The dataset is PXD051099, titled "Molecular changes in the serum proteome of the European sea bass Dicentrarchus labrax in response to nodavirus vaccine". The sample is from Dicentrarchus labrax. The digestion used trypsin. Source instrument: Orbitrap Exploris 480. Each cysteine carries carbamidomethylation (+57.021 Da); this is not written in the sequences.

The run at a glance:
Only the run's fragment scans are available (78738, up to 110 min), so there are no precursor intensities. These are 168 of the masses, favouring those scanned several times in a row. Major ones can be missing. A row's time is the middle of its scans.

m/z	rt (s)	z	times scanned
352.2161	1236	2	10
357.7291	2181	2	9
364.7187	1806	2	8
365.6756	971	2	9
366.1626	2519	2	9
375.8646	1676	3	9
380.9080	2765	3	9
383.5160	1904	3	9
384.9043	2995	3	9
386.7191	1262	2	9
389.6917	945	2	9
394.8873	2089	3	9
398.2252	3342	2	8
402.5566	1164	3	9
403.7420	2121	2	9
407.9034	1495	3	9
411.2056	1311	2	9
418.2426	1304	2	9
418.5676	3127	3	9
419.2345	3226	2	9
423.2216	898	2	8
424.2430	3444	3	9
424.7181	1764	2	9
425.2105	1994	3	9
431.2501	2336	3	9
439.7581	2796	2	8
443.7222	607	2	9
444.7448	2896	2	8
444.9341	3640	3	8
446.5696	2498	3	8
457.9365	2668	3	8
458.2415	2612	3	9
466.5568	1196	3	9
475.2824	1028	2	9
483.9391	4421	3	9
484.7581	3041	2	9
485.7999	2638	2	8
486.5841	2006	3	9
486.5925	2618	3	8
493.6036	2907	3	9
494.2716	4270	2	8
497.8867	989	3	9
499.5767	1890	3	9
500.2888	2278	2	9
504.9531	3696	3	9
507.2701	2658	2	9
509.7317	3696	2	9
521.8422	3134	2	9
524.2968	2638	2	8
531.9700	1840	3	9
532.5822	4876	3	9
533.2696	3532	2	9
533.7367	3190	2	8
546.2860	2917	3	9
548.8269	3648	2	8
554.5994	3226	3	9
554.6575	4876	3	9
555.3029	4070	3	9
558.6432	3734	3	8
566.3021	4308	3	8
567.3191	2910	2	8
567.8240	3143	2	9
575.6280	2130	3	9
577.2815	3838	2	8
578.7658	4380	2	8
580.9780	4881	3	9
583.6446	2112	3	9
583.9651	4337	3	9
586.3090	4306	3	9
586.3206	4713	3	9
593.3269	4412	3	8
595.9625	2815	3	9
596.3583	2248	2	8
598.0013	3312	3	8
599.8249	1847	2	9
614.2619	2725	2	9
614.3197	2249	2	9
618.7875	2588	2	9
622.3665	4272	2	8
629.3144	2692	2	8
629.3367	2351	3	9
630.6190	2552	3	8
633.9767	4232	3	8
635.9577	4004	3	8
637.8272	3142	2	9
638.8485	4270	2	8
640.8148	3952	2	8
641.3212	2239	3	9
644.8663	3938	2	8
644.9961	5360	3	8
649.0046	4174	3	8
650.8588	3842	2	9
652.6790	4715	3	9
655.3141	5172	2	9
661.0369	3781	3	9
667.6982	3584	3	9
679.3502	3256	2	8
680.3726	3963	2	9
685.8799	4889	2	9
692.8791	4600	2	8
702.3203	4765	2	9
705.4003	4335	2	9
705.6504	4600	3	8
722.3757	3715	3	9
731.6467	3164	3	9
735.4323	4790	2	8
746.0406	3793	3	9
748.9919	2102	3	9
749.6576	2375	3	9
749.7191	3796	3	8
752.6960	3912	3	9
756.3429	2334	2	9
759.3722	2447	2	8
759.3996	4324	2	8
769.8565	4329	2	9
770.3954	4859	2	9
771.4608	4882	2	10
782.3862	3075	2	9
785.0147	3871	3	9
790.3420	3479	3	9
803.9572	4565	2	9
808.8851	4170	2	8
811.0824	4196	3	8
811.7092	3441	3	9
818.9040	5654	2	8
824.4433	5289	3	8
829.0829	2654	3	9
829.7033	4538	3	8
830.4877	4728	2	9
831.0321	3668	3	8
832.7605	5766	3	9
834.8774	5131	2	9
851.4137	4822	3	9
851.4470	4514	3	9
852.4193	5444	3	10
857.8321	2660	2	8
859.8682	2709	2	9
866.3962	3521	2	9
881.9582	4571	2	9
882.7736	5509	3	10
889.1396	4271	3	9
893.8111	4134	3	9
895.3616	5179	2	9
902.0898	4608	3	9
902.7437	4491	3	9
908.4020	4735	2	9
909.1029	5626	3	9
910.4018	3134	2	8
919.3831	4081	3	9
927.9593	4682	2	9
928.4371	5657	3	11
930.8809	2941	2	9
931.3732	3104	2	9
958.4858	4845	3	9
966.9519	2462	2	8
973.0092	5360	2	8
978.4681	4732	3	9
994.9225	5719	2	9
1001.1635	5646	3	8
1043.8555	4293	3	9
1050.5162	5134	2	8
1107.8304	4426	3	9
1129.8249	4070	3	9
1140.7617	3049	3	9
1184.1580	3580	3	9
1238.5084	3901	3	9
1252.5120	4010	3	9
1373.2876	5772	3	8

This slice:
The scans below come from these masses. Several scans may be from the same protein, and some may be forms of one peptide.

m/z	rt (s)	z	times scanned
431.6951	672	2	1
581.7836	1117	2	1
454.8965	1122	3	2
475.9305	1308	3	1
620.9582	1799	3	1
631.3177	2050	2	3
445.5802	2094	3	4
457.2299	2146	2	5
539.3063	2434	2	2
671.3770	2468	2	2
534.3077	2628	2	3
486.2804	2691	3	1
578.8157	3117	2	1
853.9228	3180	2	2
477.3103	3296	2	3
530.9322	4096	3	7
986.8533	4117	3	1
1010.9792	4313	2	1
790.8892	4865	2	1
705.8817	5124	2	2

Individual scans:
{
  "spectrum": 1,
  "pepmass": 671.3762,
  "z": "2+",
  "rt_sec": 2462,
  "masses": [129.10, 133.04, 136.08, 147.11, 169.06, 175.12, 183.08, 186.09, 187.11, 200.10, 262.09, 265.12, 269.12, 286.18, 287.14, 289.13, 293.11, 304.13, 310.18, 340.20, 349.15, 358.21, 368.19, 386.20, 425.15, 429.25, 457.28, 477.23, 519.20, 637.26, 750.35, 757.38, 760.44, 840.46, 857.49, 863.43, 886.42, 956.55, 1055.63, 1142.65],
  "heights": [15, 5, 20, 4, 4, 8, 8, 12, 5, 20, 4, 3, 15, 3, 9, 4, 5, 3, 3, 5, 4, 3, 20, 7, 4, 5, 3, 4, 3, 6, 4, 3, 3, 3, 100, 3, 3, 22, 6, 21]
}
Annotation: 857.49 y8 | 956.55 y9 | 1142.65 y11 | 368.19 b4-H2O | 200.10 b2 | 269.12 b3-H2O | 186.09 int. GQ | 287.14 b3 | 183.08 b2-NH3 | 175.12 y1 | 386.20 b4 | 1055.63 y10 | 429.25 y8++ | 187.11 int. SV | 286.18 int. SVV | 457.28 y4-NH3 | 840.46 y8-NH3 | 760.44 y7 | 358.21 y3-NH3
Likeliest peptide: AQSVVPGQTVSIR - very strong
From: Ig-like domain-containing protein (A0A8C4HYR0)

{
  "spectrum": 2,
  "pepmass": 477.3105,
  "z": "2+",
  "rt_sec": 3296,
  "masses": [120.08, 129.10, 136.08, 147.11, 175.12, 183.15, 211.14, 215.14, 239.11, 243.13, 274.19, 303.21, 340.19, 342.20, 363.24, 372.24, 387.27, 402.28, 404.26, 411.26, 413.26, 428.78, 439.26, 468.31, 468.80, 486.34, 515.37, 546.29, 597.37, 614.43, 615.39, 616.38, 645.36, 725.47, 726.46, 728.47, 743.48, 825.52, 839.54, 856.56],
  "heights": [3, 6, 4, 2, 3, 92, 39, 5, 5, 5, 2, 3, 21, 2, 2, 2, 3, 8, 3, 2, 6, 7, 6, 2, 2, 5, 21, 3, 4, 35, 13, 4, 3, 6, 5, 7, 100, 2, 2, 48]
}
Annotation: 515.37 y4 | 402.28 y3 | 129.10 y1-H2O | 439.26 b4 | 404.26 b7++ | 411.26 a4 | 342.20 b3 | 147.11 y1
Likeliest peptide: [Acetyl]-SVLPLRVK - very weak
From: Solute carrier family 13 member 5a (slc13a5a, A0A8P4G9D7), if the peptide is right

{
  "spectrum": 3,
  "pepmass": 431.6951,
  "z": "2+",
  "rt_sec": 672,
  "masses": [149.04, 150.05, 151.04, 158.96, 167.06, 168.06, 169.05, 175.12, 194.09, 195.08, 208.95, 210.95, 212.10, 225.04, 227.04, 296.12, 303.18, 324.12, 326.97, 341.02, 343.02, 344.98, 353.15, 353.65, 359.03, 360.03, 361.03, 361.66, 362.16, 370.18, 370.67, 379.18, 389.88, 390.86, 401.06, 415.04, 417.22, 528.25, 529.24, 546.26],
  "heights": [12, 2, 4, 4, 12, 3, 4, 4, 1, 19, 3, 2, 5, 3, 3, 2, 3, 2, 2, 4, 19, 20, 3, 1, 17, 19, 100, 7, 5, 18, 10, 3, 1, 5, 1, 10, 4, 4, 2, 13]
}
Annotation: 546.26 y4 | 417.22 y3 | 175.12 y1 | 528.25 y4-H2O | 303.18 y2 | 529.24 y4-NH3
Likeliest peptide: NMAENQR - moderate
From: C-type lectin domain-containing protein (A0A8C4GGJ3), if the peptide is right

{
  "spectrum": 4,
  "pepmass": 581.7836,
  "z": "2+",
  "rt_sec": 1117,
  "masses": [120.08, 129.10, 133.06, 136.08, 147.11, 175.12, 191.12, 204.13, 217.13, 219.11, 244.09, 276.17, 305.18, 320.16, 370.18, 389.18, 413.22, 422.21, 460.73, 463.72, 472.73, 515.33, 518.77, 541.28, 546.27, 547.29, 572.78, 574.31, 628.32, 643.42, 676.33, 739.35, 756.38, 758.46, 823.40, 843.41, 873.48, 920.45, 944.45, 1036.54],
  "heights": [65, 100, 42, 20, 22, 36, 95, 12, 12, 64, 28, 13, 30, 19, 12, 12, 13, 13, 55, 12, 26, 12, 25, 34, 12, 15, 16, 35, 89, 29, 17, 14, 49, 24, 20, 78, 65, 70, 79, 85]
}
Annotation: 191.12 a2 | 628.32 y6 | 944.45 y9 | 843.41 y8 | 120.08 Imm-F | 219.11 b2 | 756.38 y7 | 175.12 y1 | 541.28 y5 | 472.73 y9++ | 320.16 b3 | 572.78 precursor-H2O++ | 739.35 y7-NH3 | 422.21 y8++ | 276.17 y2 | 413.22 y3 | 370.18 y7-NH3++ | 463.72 y9-H2O++ | 546.27 y10++ | 389.18 b4-H2O
Likeliest peptide: AFTSQSGAHTR - very strong
From: Cartilage acidic protein 1b (crtac1b, A0A1L2M119)

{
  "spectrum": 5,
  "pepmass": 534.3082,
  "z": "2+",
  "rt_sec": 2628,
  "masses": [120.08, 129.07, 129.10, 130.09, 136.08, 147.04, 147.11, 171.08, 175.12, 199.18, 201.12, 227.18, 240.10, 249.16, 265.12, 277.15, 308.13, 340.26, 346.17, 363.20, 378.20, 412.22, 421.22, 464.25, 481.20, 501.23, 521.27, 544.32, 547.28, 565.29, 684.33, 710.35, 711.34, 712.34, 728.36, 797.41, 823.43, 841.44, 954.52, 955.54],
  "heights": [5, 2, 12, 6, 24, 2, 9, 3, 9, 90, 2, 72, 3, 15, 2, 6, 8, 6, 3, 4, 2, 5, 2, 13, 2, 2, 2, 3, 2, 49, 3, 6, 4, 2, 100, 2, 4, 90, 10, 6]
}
Annotation: 728.36 y6 | 841.44 y7 | 199.18 a2 | 227.18 b2 | 565.29 y5 | 136.08 Imm-Y | 249.16 int. IY-CO | 464.25 y4 | 954.52 y8 | 175.12 y1 | 340.26 b3 | 277.15 int. IY | 710.35 y6-H2O | 412.22 y7-H2O++ | 363.20 y3 | 823.43 y7-H2O | 346.17 y3-NH3 | 265.12 int. YT | 547.28 y5-H2O | 378.20 int. IYT
Likeliest peptide: LLIYTTSTR - very strong
From: Ig-like domain-containing protein (A0A8P4KT53)

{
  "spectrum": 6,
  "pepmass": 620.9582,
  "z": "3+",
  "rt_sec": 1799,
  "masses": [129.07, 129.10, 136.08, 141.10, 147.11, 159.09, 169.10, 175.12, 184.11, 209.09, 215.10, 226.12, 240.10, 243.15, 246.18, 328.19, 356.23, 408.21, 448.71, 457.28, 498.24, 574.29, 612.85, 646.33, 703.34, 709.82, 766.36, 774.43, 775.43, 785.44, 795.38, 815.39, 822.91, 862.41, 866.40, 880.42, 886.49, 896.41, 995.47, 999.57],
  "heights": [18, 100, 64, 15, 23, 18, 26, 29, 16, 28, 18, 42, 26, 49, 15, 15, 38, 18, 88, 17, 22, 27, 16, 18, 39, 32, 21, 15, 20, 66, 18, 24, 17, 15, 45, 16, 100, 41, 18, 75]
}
Annotation: 448.71 b7++ | 136.08 Imm-Y | 866.40 y7 | 896.41 b7 | 703.34 y6 | 175.12 y1 | 574.29 y5 | 498.24 b8++ | 995.47 b8 | 862.41 y14++ | 328.19 int. LDV
Likeliest peptide: HMRENLDVYEEQAAR - strong
From: Biotinidase (btd, A0A8C4HJ99)
Probable co-eluting peptide: NKITPLAEEVK (2+), giving 147.11 y1 | 243.15 b2 | 246.18 y2 | 356.23 b3 | 457.28 b4 | 785.44 y7 | 886.49 y8 | 999.57 y9

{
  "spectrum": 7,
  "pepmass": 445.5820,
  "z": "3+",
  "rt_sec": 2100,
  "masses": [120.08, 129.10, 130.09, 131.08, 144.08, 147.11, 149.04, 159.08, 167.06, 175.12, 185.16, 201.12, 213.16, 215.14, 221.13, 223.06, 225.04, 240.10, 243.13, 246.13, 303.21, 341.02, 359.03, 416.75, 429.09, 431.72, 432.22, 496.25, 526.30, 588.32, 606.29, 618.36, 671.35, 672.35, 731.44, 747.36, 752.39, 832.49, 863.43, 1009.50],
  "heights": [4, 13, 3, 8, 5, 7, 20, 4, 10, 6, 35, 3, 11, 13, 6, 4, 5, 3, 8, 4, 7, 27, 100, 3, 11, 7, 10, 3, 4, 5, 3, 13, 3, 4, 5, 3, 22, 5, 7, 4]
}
Annotation: 185.16 a2 | 752.39 y6 | 129.10 y1-H2O | 213.16 b2 | 432.22 y7-NH3++ | 863.43 y7-NH3 | 431.72 y7-H2O++ | 147.11 y1 | 526.30 y4 | 1009.50 y8 | 606.29 int. PEHLE | 496.25 y8-H2O++ | 130.09 y1-NH3
Likeliest peptide: LVLEQPEHLEK - very strong
From: Biotinidase (btd, A0A8C4HJ99)

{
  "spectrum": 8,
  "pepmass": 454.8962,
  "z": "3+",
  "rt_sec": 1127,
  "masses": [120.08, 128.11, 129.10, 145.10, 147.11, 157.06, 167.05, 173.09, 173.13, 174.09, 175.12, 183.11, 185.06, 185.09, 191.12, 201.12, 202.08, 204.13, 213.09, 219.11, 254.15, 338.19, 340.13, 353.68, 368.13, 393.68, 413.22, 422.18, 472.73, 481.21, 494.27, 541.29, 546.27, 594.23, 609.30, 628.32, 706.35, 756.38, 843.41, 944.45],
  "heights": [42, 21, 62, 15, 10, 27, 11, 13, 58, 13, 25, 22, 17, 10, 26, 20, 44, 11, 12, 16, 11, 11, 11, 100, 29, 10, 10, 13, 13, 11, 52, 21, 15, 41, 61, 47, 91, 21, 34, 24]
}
Against scan 4, the neutral mass is about 200.11 Da heavier. Shared peaks include that scan's y1, y5, y6, y7, y8, y9, y9++ and y10++.
Annotation: 173.13 a2 | 628.32 y6 | 120.08 Imm-F | 843.41 y8 | 175.12 y1 | 944.45 y9 | 183.11 b2-H2O | 756.38 y7 | 541.29 y5 | 201.12 b2 | 546.27 y10++ | 472.73 y9++ | 254.15 b3-H2O
Likeliest peptide: VTAFTSQSGAHTR - very strong
From: Cartilage acidic protein 1b (crtac1b, A0A1L2M119)

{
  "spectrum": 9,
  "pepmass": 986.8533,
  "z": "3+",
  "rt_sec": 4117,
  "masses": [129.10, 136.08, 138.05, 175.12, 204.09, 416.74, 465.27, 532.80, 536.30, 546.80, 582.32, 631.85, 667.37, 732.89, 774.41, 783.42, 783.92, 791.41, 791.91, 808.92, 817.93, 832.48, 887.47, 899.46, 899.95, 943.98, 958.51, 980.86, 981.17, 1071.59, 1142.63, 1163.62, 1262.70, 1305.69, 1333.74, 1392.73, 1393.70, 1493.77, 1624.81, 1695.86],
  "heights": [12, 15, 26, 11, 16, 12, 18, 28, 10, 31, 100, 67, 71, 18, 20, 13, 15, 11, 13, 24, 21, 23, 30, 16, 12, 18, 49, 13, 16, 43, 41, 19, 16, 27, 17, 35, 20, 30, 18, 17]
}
Annotation: none
Likeliest peptide: no peptide assigned

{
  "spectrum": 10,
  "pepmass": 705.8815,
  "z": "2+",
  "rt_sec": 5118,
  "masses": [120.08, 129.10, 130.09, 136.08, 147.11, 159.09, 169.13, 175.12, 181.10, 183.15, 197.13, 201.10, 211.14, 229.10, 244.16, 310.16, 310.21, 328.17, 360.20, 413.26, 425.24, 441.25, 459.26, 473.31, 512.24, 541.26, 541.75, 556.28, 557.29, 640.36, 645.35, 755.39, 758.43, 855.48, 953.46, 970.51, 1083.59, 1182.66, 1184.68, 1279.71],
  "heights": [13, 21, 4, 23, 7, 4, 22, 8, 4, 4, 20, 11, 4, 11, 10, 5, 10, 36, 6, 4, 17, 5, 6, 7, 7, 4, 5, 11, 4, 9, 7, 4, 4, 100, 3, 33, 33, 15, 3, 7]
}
Annotation: 855.48 y7 | 328.17 b3 | 1083.59 y9 | 970.51 y8 | 169.13 int. PV-CO | 197.13 int. PV | 425.24 int. PVLD | 1182.66 y10 | 229.10 b2 | 201.10 a2 | 556.28 b5 | 310.21 int. PVL | 640.36 y11++ | 175.12 y1 | 645.35 y5 | 1279.71 y11 | 360.20 y3 | 459.26 y4 | 441.25 b4 | 310.16 b3-H2O | 183.15 int. PL-CO | 413.26 a4 | 211.14 int. PL | 159.09 Imm-W | 758.43 y6
Likeliest peptide: MPVLDPLWVGQR - very strong
From: Biotinidase (btd, A0A8C4HJ99)

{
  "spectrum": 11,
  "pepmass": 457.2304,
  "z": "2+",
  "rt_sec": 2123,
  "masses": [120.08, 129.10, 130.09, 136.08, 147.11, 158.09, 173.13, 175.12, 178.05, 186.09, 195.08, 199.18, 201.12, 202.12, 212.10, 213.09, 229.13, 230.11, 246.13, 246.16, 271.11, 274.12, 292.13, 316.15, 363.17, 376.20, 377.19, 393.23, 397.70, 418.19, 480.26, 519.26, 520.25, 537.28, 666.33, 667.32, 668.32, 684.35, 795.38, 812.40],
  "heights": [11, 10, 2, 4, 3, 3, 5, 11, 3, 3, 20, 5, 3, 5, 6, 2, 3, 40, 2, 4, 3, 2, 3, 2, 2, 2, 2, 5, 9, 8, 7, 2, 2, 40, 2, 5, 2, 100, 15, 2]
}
Annotation: 684.35 y6 | 230.11 b2 | 537.28 y5 | 795.38 y7-NH3 | 175.12 y1 | 120.08 Imm-F | 397.70 y7-H2O++ | 480.26 y4 | 212.10 b2-H2O | 667.32 y6-NH3 | 202.12 a2 | 393.23 y3 | 246.16 y2 | 292.13 int. FGS | 229.13 y2-NH3 | 158.09 y1-NH3 | 812.40 y7 | 274.12 int. FGS-H2O | 666.33 y6-H2O | 213.09 b2-NH3 | 520.25 y5-NH3 | 376.20 y3-NH3 | 519.26 y5-H2O | 377.19 b3 | 363.17 int. GSFA
Likeliest peptide: TQFGSFAR - very strong
From: Cartilage acidic protein 1b (crtac1b, A0A1L2M119)

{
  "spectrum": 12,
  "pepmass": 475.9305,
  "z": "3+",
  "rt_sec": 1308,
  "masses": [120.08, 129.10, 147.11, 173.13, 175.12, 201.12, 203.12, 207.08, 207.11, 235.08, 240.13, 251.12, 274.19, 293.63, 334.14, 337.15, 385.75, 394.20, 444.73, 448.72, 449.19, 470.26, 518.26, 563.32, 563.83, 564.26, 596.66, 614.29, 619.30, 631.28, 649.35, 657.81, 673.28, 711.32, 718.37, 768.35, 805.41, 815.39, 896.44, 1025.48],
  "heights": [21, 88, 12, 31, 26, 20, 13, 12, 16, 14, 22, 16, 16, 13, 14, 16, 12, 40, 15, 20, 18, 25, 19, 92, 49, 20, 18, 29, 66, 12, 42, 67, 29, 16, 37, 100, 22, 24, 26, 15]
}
Annotation: 563.32 y10++ | 649.35 y12++ | 175.12 y1 | 470.26 precursor-NH3+++ | 385.75 y7++
Likeliest peptide: KGDPEEGRLVVAR - moderate
From: Biotinidase (btd, A0A8C4HJ99), if the peptide is right
Probable co-eluting peptide: M[Oxidation]SVTDEVR (2+), giving 235.08 b2 | 274.19 y2 | 334.14 b3 | 518.26 y4 | 619.30 y5 | 718.37 y6 | 805.41 y7

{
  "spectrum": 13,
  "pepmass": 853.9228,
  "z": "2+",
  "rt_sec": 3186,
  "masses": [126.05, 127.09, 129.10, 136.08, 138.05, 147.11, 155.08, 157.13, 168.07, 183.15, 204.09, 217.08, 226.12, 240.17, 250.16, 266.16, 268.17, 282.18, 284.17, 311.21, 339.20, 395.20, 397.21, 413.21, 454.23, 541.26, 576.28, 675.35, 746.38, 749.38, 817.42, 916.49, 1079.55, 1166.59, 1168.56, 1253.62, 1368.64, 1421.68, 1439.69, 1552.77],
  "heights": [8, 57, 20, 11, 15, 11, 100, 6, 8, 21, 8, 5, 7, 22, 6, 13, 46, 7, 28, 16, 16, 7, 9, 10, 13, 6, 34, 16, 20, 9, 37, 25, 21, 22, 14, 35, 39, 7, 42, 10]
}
Annotation: 268.17 int. PVA | 817.42 y7 | 1253.62 y11 | 576.28 y4 | 284.17 y2 | 916.49 y8 | 1166.59 y10 | 1079.55 y9 | 129.10 y1-H2O | 746.38 y6 | 675.35 y5 | 454.23 b5 | 266.16 y2-H2O | 147.11 y1 | 136.08 Imm-Y | 413.21 y3 | 397.21 b4 | 395.20 y3-H2O | 541.26 b6
Likeliest peptide: EPVAGSSYVAAVYEHK - very strong
From: Biotinidase (btd, A0A8C4HJ99)

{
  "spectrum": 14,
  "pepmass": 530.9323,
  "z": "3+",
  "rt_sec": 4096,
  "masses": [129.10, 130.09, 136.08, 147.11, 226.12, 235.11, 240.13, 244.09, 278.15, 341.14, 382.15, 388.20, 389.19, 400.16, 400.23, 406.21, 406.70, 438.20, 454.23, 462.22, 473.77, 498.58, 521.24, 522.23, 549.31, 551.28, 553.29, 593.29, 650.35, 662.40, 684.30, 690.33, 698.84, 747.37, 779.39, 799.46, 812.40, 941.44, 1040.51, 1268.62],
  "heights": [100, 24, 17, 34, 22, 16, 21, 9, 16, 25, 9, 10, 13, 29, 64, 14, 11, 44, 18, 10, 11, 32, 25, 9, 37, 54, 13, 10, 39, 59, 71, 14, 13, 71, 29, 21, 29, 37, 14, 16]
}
Annotation: none
Likeliest peptide: none found

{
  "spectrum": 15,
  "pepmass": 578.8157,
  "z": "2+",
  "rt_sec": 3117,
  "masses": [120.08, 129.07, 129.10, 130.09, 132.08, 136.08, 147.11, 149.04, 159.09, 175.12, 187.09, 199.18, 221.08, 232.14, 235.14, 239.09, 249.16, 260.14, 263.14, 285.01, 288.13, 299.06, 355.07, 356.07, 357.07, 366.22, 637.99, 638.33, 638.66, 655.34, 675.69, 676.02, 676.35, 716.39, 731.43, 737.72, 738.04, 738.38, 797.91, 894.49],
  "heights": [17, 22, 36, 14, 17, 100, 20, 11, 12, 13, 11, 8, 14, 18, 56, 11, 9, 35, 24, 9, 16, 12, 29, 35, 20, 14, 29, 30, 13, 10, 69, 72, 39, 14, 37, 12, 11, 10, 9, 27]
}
Annotation: 136.08 Imm-Y | 235.14 a2 | 731.43 y7 | 129.10 y1-H2O | 894.49 y8 | 263.14 b2 | 147.11 y1 | 130.09 y1-NH3 | 366.22 y7++
Likeliest peptide: YVYPSVLTSK - strong
From: Biotinidase (btd, A0A8C4HJ99)

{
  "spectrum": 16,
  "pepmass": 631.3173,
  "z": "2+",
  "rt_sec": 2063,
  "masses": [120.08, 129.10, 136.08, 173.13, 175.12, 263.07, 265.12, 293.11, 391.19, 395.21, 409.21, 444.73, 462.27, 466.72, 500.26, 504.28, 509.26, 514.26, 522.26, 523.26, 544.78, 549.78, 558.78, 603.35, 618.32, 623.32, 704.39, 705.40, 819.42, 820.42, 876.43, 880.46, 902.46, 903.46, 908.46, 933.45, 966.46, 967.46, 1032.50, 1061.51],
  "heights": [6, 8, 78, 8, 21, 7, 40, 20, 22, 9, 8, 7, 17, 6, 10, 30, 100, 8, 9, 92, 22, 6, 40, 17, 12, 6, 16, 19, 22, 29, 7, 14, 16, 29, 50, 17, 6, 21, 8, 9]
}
Annotation: 175.12 y1 | 933.45 y8 | 522.26 y9-H2O++ | 1061.51 y9 | 173.13 a2 | 876.43 y7
Likeliest peptide: VTQGSSNNWLR - strong
From: Cartilage acidic protein 1b (crtac1b, A0A1L2M119)
Probable co-eluting peptide: YEM[Oxidation]DTVLSER (2+), giving 293.11 b2 | 391.19 y3 | 504.28 y4 | 603.35 y5 | 704.39 y6 | 819.42 y7 | 966.46 y8

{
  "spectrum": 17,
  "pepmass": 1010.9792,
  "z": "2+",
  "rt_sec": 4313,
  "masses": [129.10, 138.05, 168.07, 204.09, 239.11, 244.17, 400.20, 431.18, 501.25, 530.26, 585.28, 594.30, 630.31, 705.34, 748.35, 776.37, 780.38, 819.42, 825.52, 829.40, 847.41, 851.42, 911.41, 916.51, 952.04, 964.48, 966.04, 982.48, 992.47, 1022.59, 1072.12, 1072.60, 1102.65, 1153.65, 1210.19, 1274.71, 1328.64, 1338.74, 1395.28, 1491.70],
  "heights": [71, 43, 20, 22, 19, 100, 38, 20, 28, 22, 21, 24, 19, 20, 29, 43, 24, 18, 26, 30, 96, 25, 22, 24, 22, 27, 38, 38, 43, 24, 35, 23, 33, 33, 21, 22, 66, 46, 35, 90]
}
Annotation: 1491.70 y12 | 1328.64 y11 | 851.42 y6 | 594.30 y4 | 780.38 y5 | 530.26 b5
Likeliest peptide: TSQNVYGGSYLAWYQQR - strong
From: Ig-like domain-containing protein (A0A8P4KT53)

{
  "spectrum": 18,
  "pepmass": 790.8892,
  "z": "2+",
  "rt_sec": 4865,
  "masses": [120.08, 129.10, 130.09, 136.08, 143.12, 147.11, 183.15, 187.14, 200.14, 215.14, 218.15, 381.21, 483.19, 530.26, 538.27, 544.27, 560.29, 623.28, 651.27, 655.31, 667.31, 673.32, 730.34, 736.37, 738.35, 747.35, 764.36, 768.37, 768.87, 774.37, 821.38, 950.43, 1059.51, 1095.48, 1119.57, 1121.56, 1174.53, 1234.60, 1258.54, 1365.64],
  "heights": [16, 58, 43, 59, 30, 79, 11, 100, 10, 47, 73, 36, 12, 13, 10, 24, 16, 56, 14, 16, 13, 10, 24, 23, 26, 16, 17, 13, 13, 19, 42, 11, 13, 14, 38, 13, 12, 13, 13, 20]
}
Annotation: none
Likeliest peptide: none found

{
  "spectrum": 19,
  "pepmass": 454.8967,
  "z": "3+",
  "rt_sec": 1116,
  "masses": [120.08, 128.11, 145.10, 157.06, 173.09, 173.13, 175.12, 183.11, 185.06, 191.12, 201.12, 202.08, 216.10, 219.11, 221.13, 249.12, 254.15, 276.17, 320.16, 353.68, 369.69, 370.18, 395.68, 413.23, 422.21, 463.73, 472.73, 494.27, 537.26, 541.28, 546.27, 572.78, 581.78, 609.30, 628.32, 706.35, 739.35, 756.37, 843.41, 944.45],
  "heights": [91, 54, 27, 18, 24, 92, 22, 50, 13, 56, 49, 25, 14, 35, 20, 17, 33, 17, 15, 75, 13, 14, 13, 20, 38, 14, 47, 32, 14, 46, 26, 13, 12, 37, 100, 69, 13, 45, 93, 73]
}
Same precursor as scan 8 and at about the same time. The peaks in common include that scan's y1, y5, y6, y7, y8, y9, y9++ and y10++.
Annotation: 628.32 y6 | 843.41 y8 | 173.13 a2 | 120.08 Imm-F | 944.45 y9 | 191.12 int. AF-CO | 183.11 b2-H2O | 201.12 b2 | 472.73 y9++ | 541.28 y5 | 756.37 y7 | 422.21 y8++ | 219.11 int. AF | 254.15 b3-H2O | 145.10 int. TA-CO | 546.27 y10++ | 173.09 int. TA | 175.12 y1 | 413.23 y3 | 221.13 int. FT-CO | 276.17 y2 | 249.12 int. FT | 320.16 int. TAF | 216.10 int. SQ | 370.18 y7-NH3++ | 463.73 y9-H2O++ | 537.26 y10-H2O++ | 369.69 y7-H2O++ | 572.78 y11-H2O++ | 739.35 y7-NH3 | 581.78 y11++
Likeliest peptide: VTAFTSQSGAHTR - very strong
From: Cartilage acidic protein 1b (crtac1b, A0A1L2M119)

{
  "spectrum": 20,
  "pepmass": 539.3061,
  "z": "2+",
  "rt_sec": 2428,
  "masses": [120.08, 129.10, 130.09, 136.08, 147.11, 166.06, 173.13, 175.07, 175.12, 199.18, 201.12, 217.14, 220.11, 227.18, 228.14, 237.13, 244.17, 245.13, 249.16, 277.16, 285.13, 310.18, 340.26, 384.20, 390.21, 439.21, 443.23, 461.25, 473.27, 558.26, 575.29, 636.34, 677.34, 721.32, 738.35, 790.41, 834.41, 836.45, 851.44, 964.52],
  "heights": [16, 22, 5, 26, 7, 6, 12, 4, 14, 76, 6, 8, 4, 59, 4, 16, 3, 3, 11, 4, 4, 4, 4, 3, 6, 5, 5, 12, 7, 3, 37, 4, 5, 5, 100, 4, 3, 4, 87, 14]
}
Annotation: 738.35 y6 | 851.44 y7 | 199.18 a2 | 227.18 b2 | 575.29 y5 | 136.08 Imm-Y | 964.52 y8 | 175.12 y1 | 461.25 y4 | 249.16 int. IY-CO | 390.21 y3 | 721.32 y6-NH3 | 443.23 y4-H2O | 340.26 b3 | 277.16 int. IY | 834.41 y7-NH3 | 558.26 y5-NH3
Likeliest peptide: LLIYNAQSR - very strong
From: Ig-like domain-containing protein (A0A8C4HYR0)

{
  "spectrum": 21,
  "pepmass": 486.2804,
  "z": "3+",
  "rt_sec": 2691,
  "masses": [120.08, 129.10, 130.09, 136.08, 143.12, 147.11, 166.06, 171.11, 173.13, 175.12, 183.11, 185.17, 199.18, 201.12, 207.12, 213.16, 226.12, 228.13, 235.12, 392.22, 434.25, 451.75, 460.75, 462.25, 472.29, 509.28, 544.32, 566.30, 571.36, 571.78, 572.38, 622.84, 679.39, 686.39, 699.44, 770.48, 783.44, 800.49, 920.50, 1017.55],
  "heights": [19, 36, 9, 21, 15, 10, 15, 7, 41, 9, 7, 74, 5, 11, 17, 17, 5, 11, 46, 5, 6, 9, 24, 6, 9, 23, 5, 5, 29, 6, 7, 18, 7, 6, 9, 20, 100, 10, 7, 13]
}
Annotation: 783.44 y7 | 185.17 a2 | 235.12 int. PH | 173.13 int. LS-CO | 571.36 y5 | 460.75 y8++ | 509.28 y9++ | 622.84 y11++ | 207.12 int. PH-CO | 213.16 b2 | 1017.55 y9 | 201.12 int. LS | 228.13 y4-NH3++ | 472.29 y4 | 175.12 y1 | 451.75 y8-H2O++ | 920.50 y8 | 183.11 int. LS-H2O | 679.39 y12++ | 462.25 int. LNPH | 686.39 y6 | 392.22 y7++ | 566.30 y10++
Likeliest peptide: VILNPHPDVPLSR - very strong
From: Biotinidase (btd, A0A8C4HJ99)

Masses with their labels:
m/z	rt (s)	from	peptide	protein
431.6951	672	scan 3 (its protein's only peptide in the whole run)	NMAENQR (uncertain)	C-type lectin domain-containing protein (A0A8C4GGJ3), if the peptide is right (rests on one peptide)
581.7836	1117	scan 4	AFTSQSGAHTR	crtac1b
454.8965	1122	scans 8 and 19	VTAFTSQSGAHTR	crtac1b
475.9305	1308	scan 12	KGDPEEGRLVVAR (uncertain)	btd, if the peptide is right
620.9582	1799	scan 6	HMRENLDVYEEQAAR	btd
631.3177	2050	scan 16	VTQGSSNNWLR	crtac1b
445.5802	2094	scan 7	LVLEQPEHLEK	btd
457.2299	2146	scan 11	TQFGSFAR	crtac1b
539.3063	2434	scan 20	LLIYNAQSR	Ig-like domain-containing protein (A0A8C4HYR0)
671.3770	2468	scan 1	AQSVVPGQTVSIR	Ig-like domain-containing protein (A0A8C4HYR0)
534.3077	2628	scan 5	LLIYTTSTR	Ig-like domain-containing protein (A0A8P4KT53)
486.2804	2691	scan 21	VILNPHPDVPLSR	btd
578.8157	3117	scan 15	YVYPSVLTSK	btd
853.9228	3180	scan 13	EPVAGSSYVAAVYEHK	btd
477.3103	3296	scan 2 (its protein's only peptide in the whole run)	[Acetyl]-SVLPLRVK (only a guess)	slc13a5a, if the peptide is right (rests on one peptide)
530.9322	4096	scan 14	unlabelled	-
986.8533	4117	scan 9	unlabelled	-
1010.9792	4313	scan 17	TSQNVYGGSYLAWYQQR	Ig-like domain-containing protein (A0A8P4KT53)
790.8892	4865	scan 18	unlabelled	-
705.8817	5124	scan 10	MPVLDPLWVGQR	btd

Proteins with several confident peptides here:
- Scans 1 and 20: 2 peptides of Ig-like domain-containing protein (A0A8C4HYR0). These scans cover residues 45-57 and 81-89 of its 133 residues.
- Scans 4, 8, 11, 16 and 19: 4 peptides of Cartilage acidic protein 1b (crtac1b, A0A1L2M119). These scans cover residues 425-435, 440-447 and 451-463 of its 547 residues.
- Scans 5 and 17: 2 peptides of Ig-like domain-containing protein (A0A8P4KT53). These scans cover residues 19-35 and 42-50 of its 106 residues.
- Scans 6, 7, 10, 13, 15 and 21: 6 peptides of Biotinidase (btd, A0A8C4HJ99). These scans cover residues 40-68, 74-88, 330-341 and 488-508 of its 540 residues. Scan 12 may belong here too.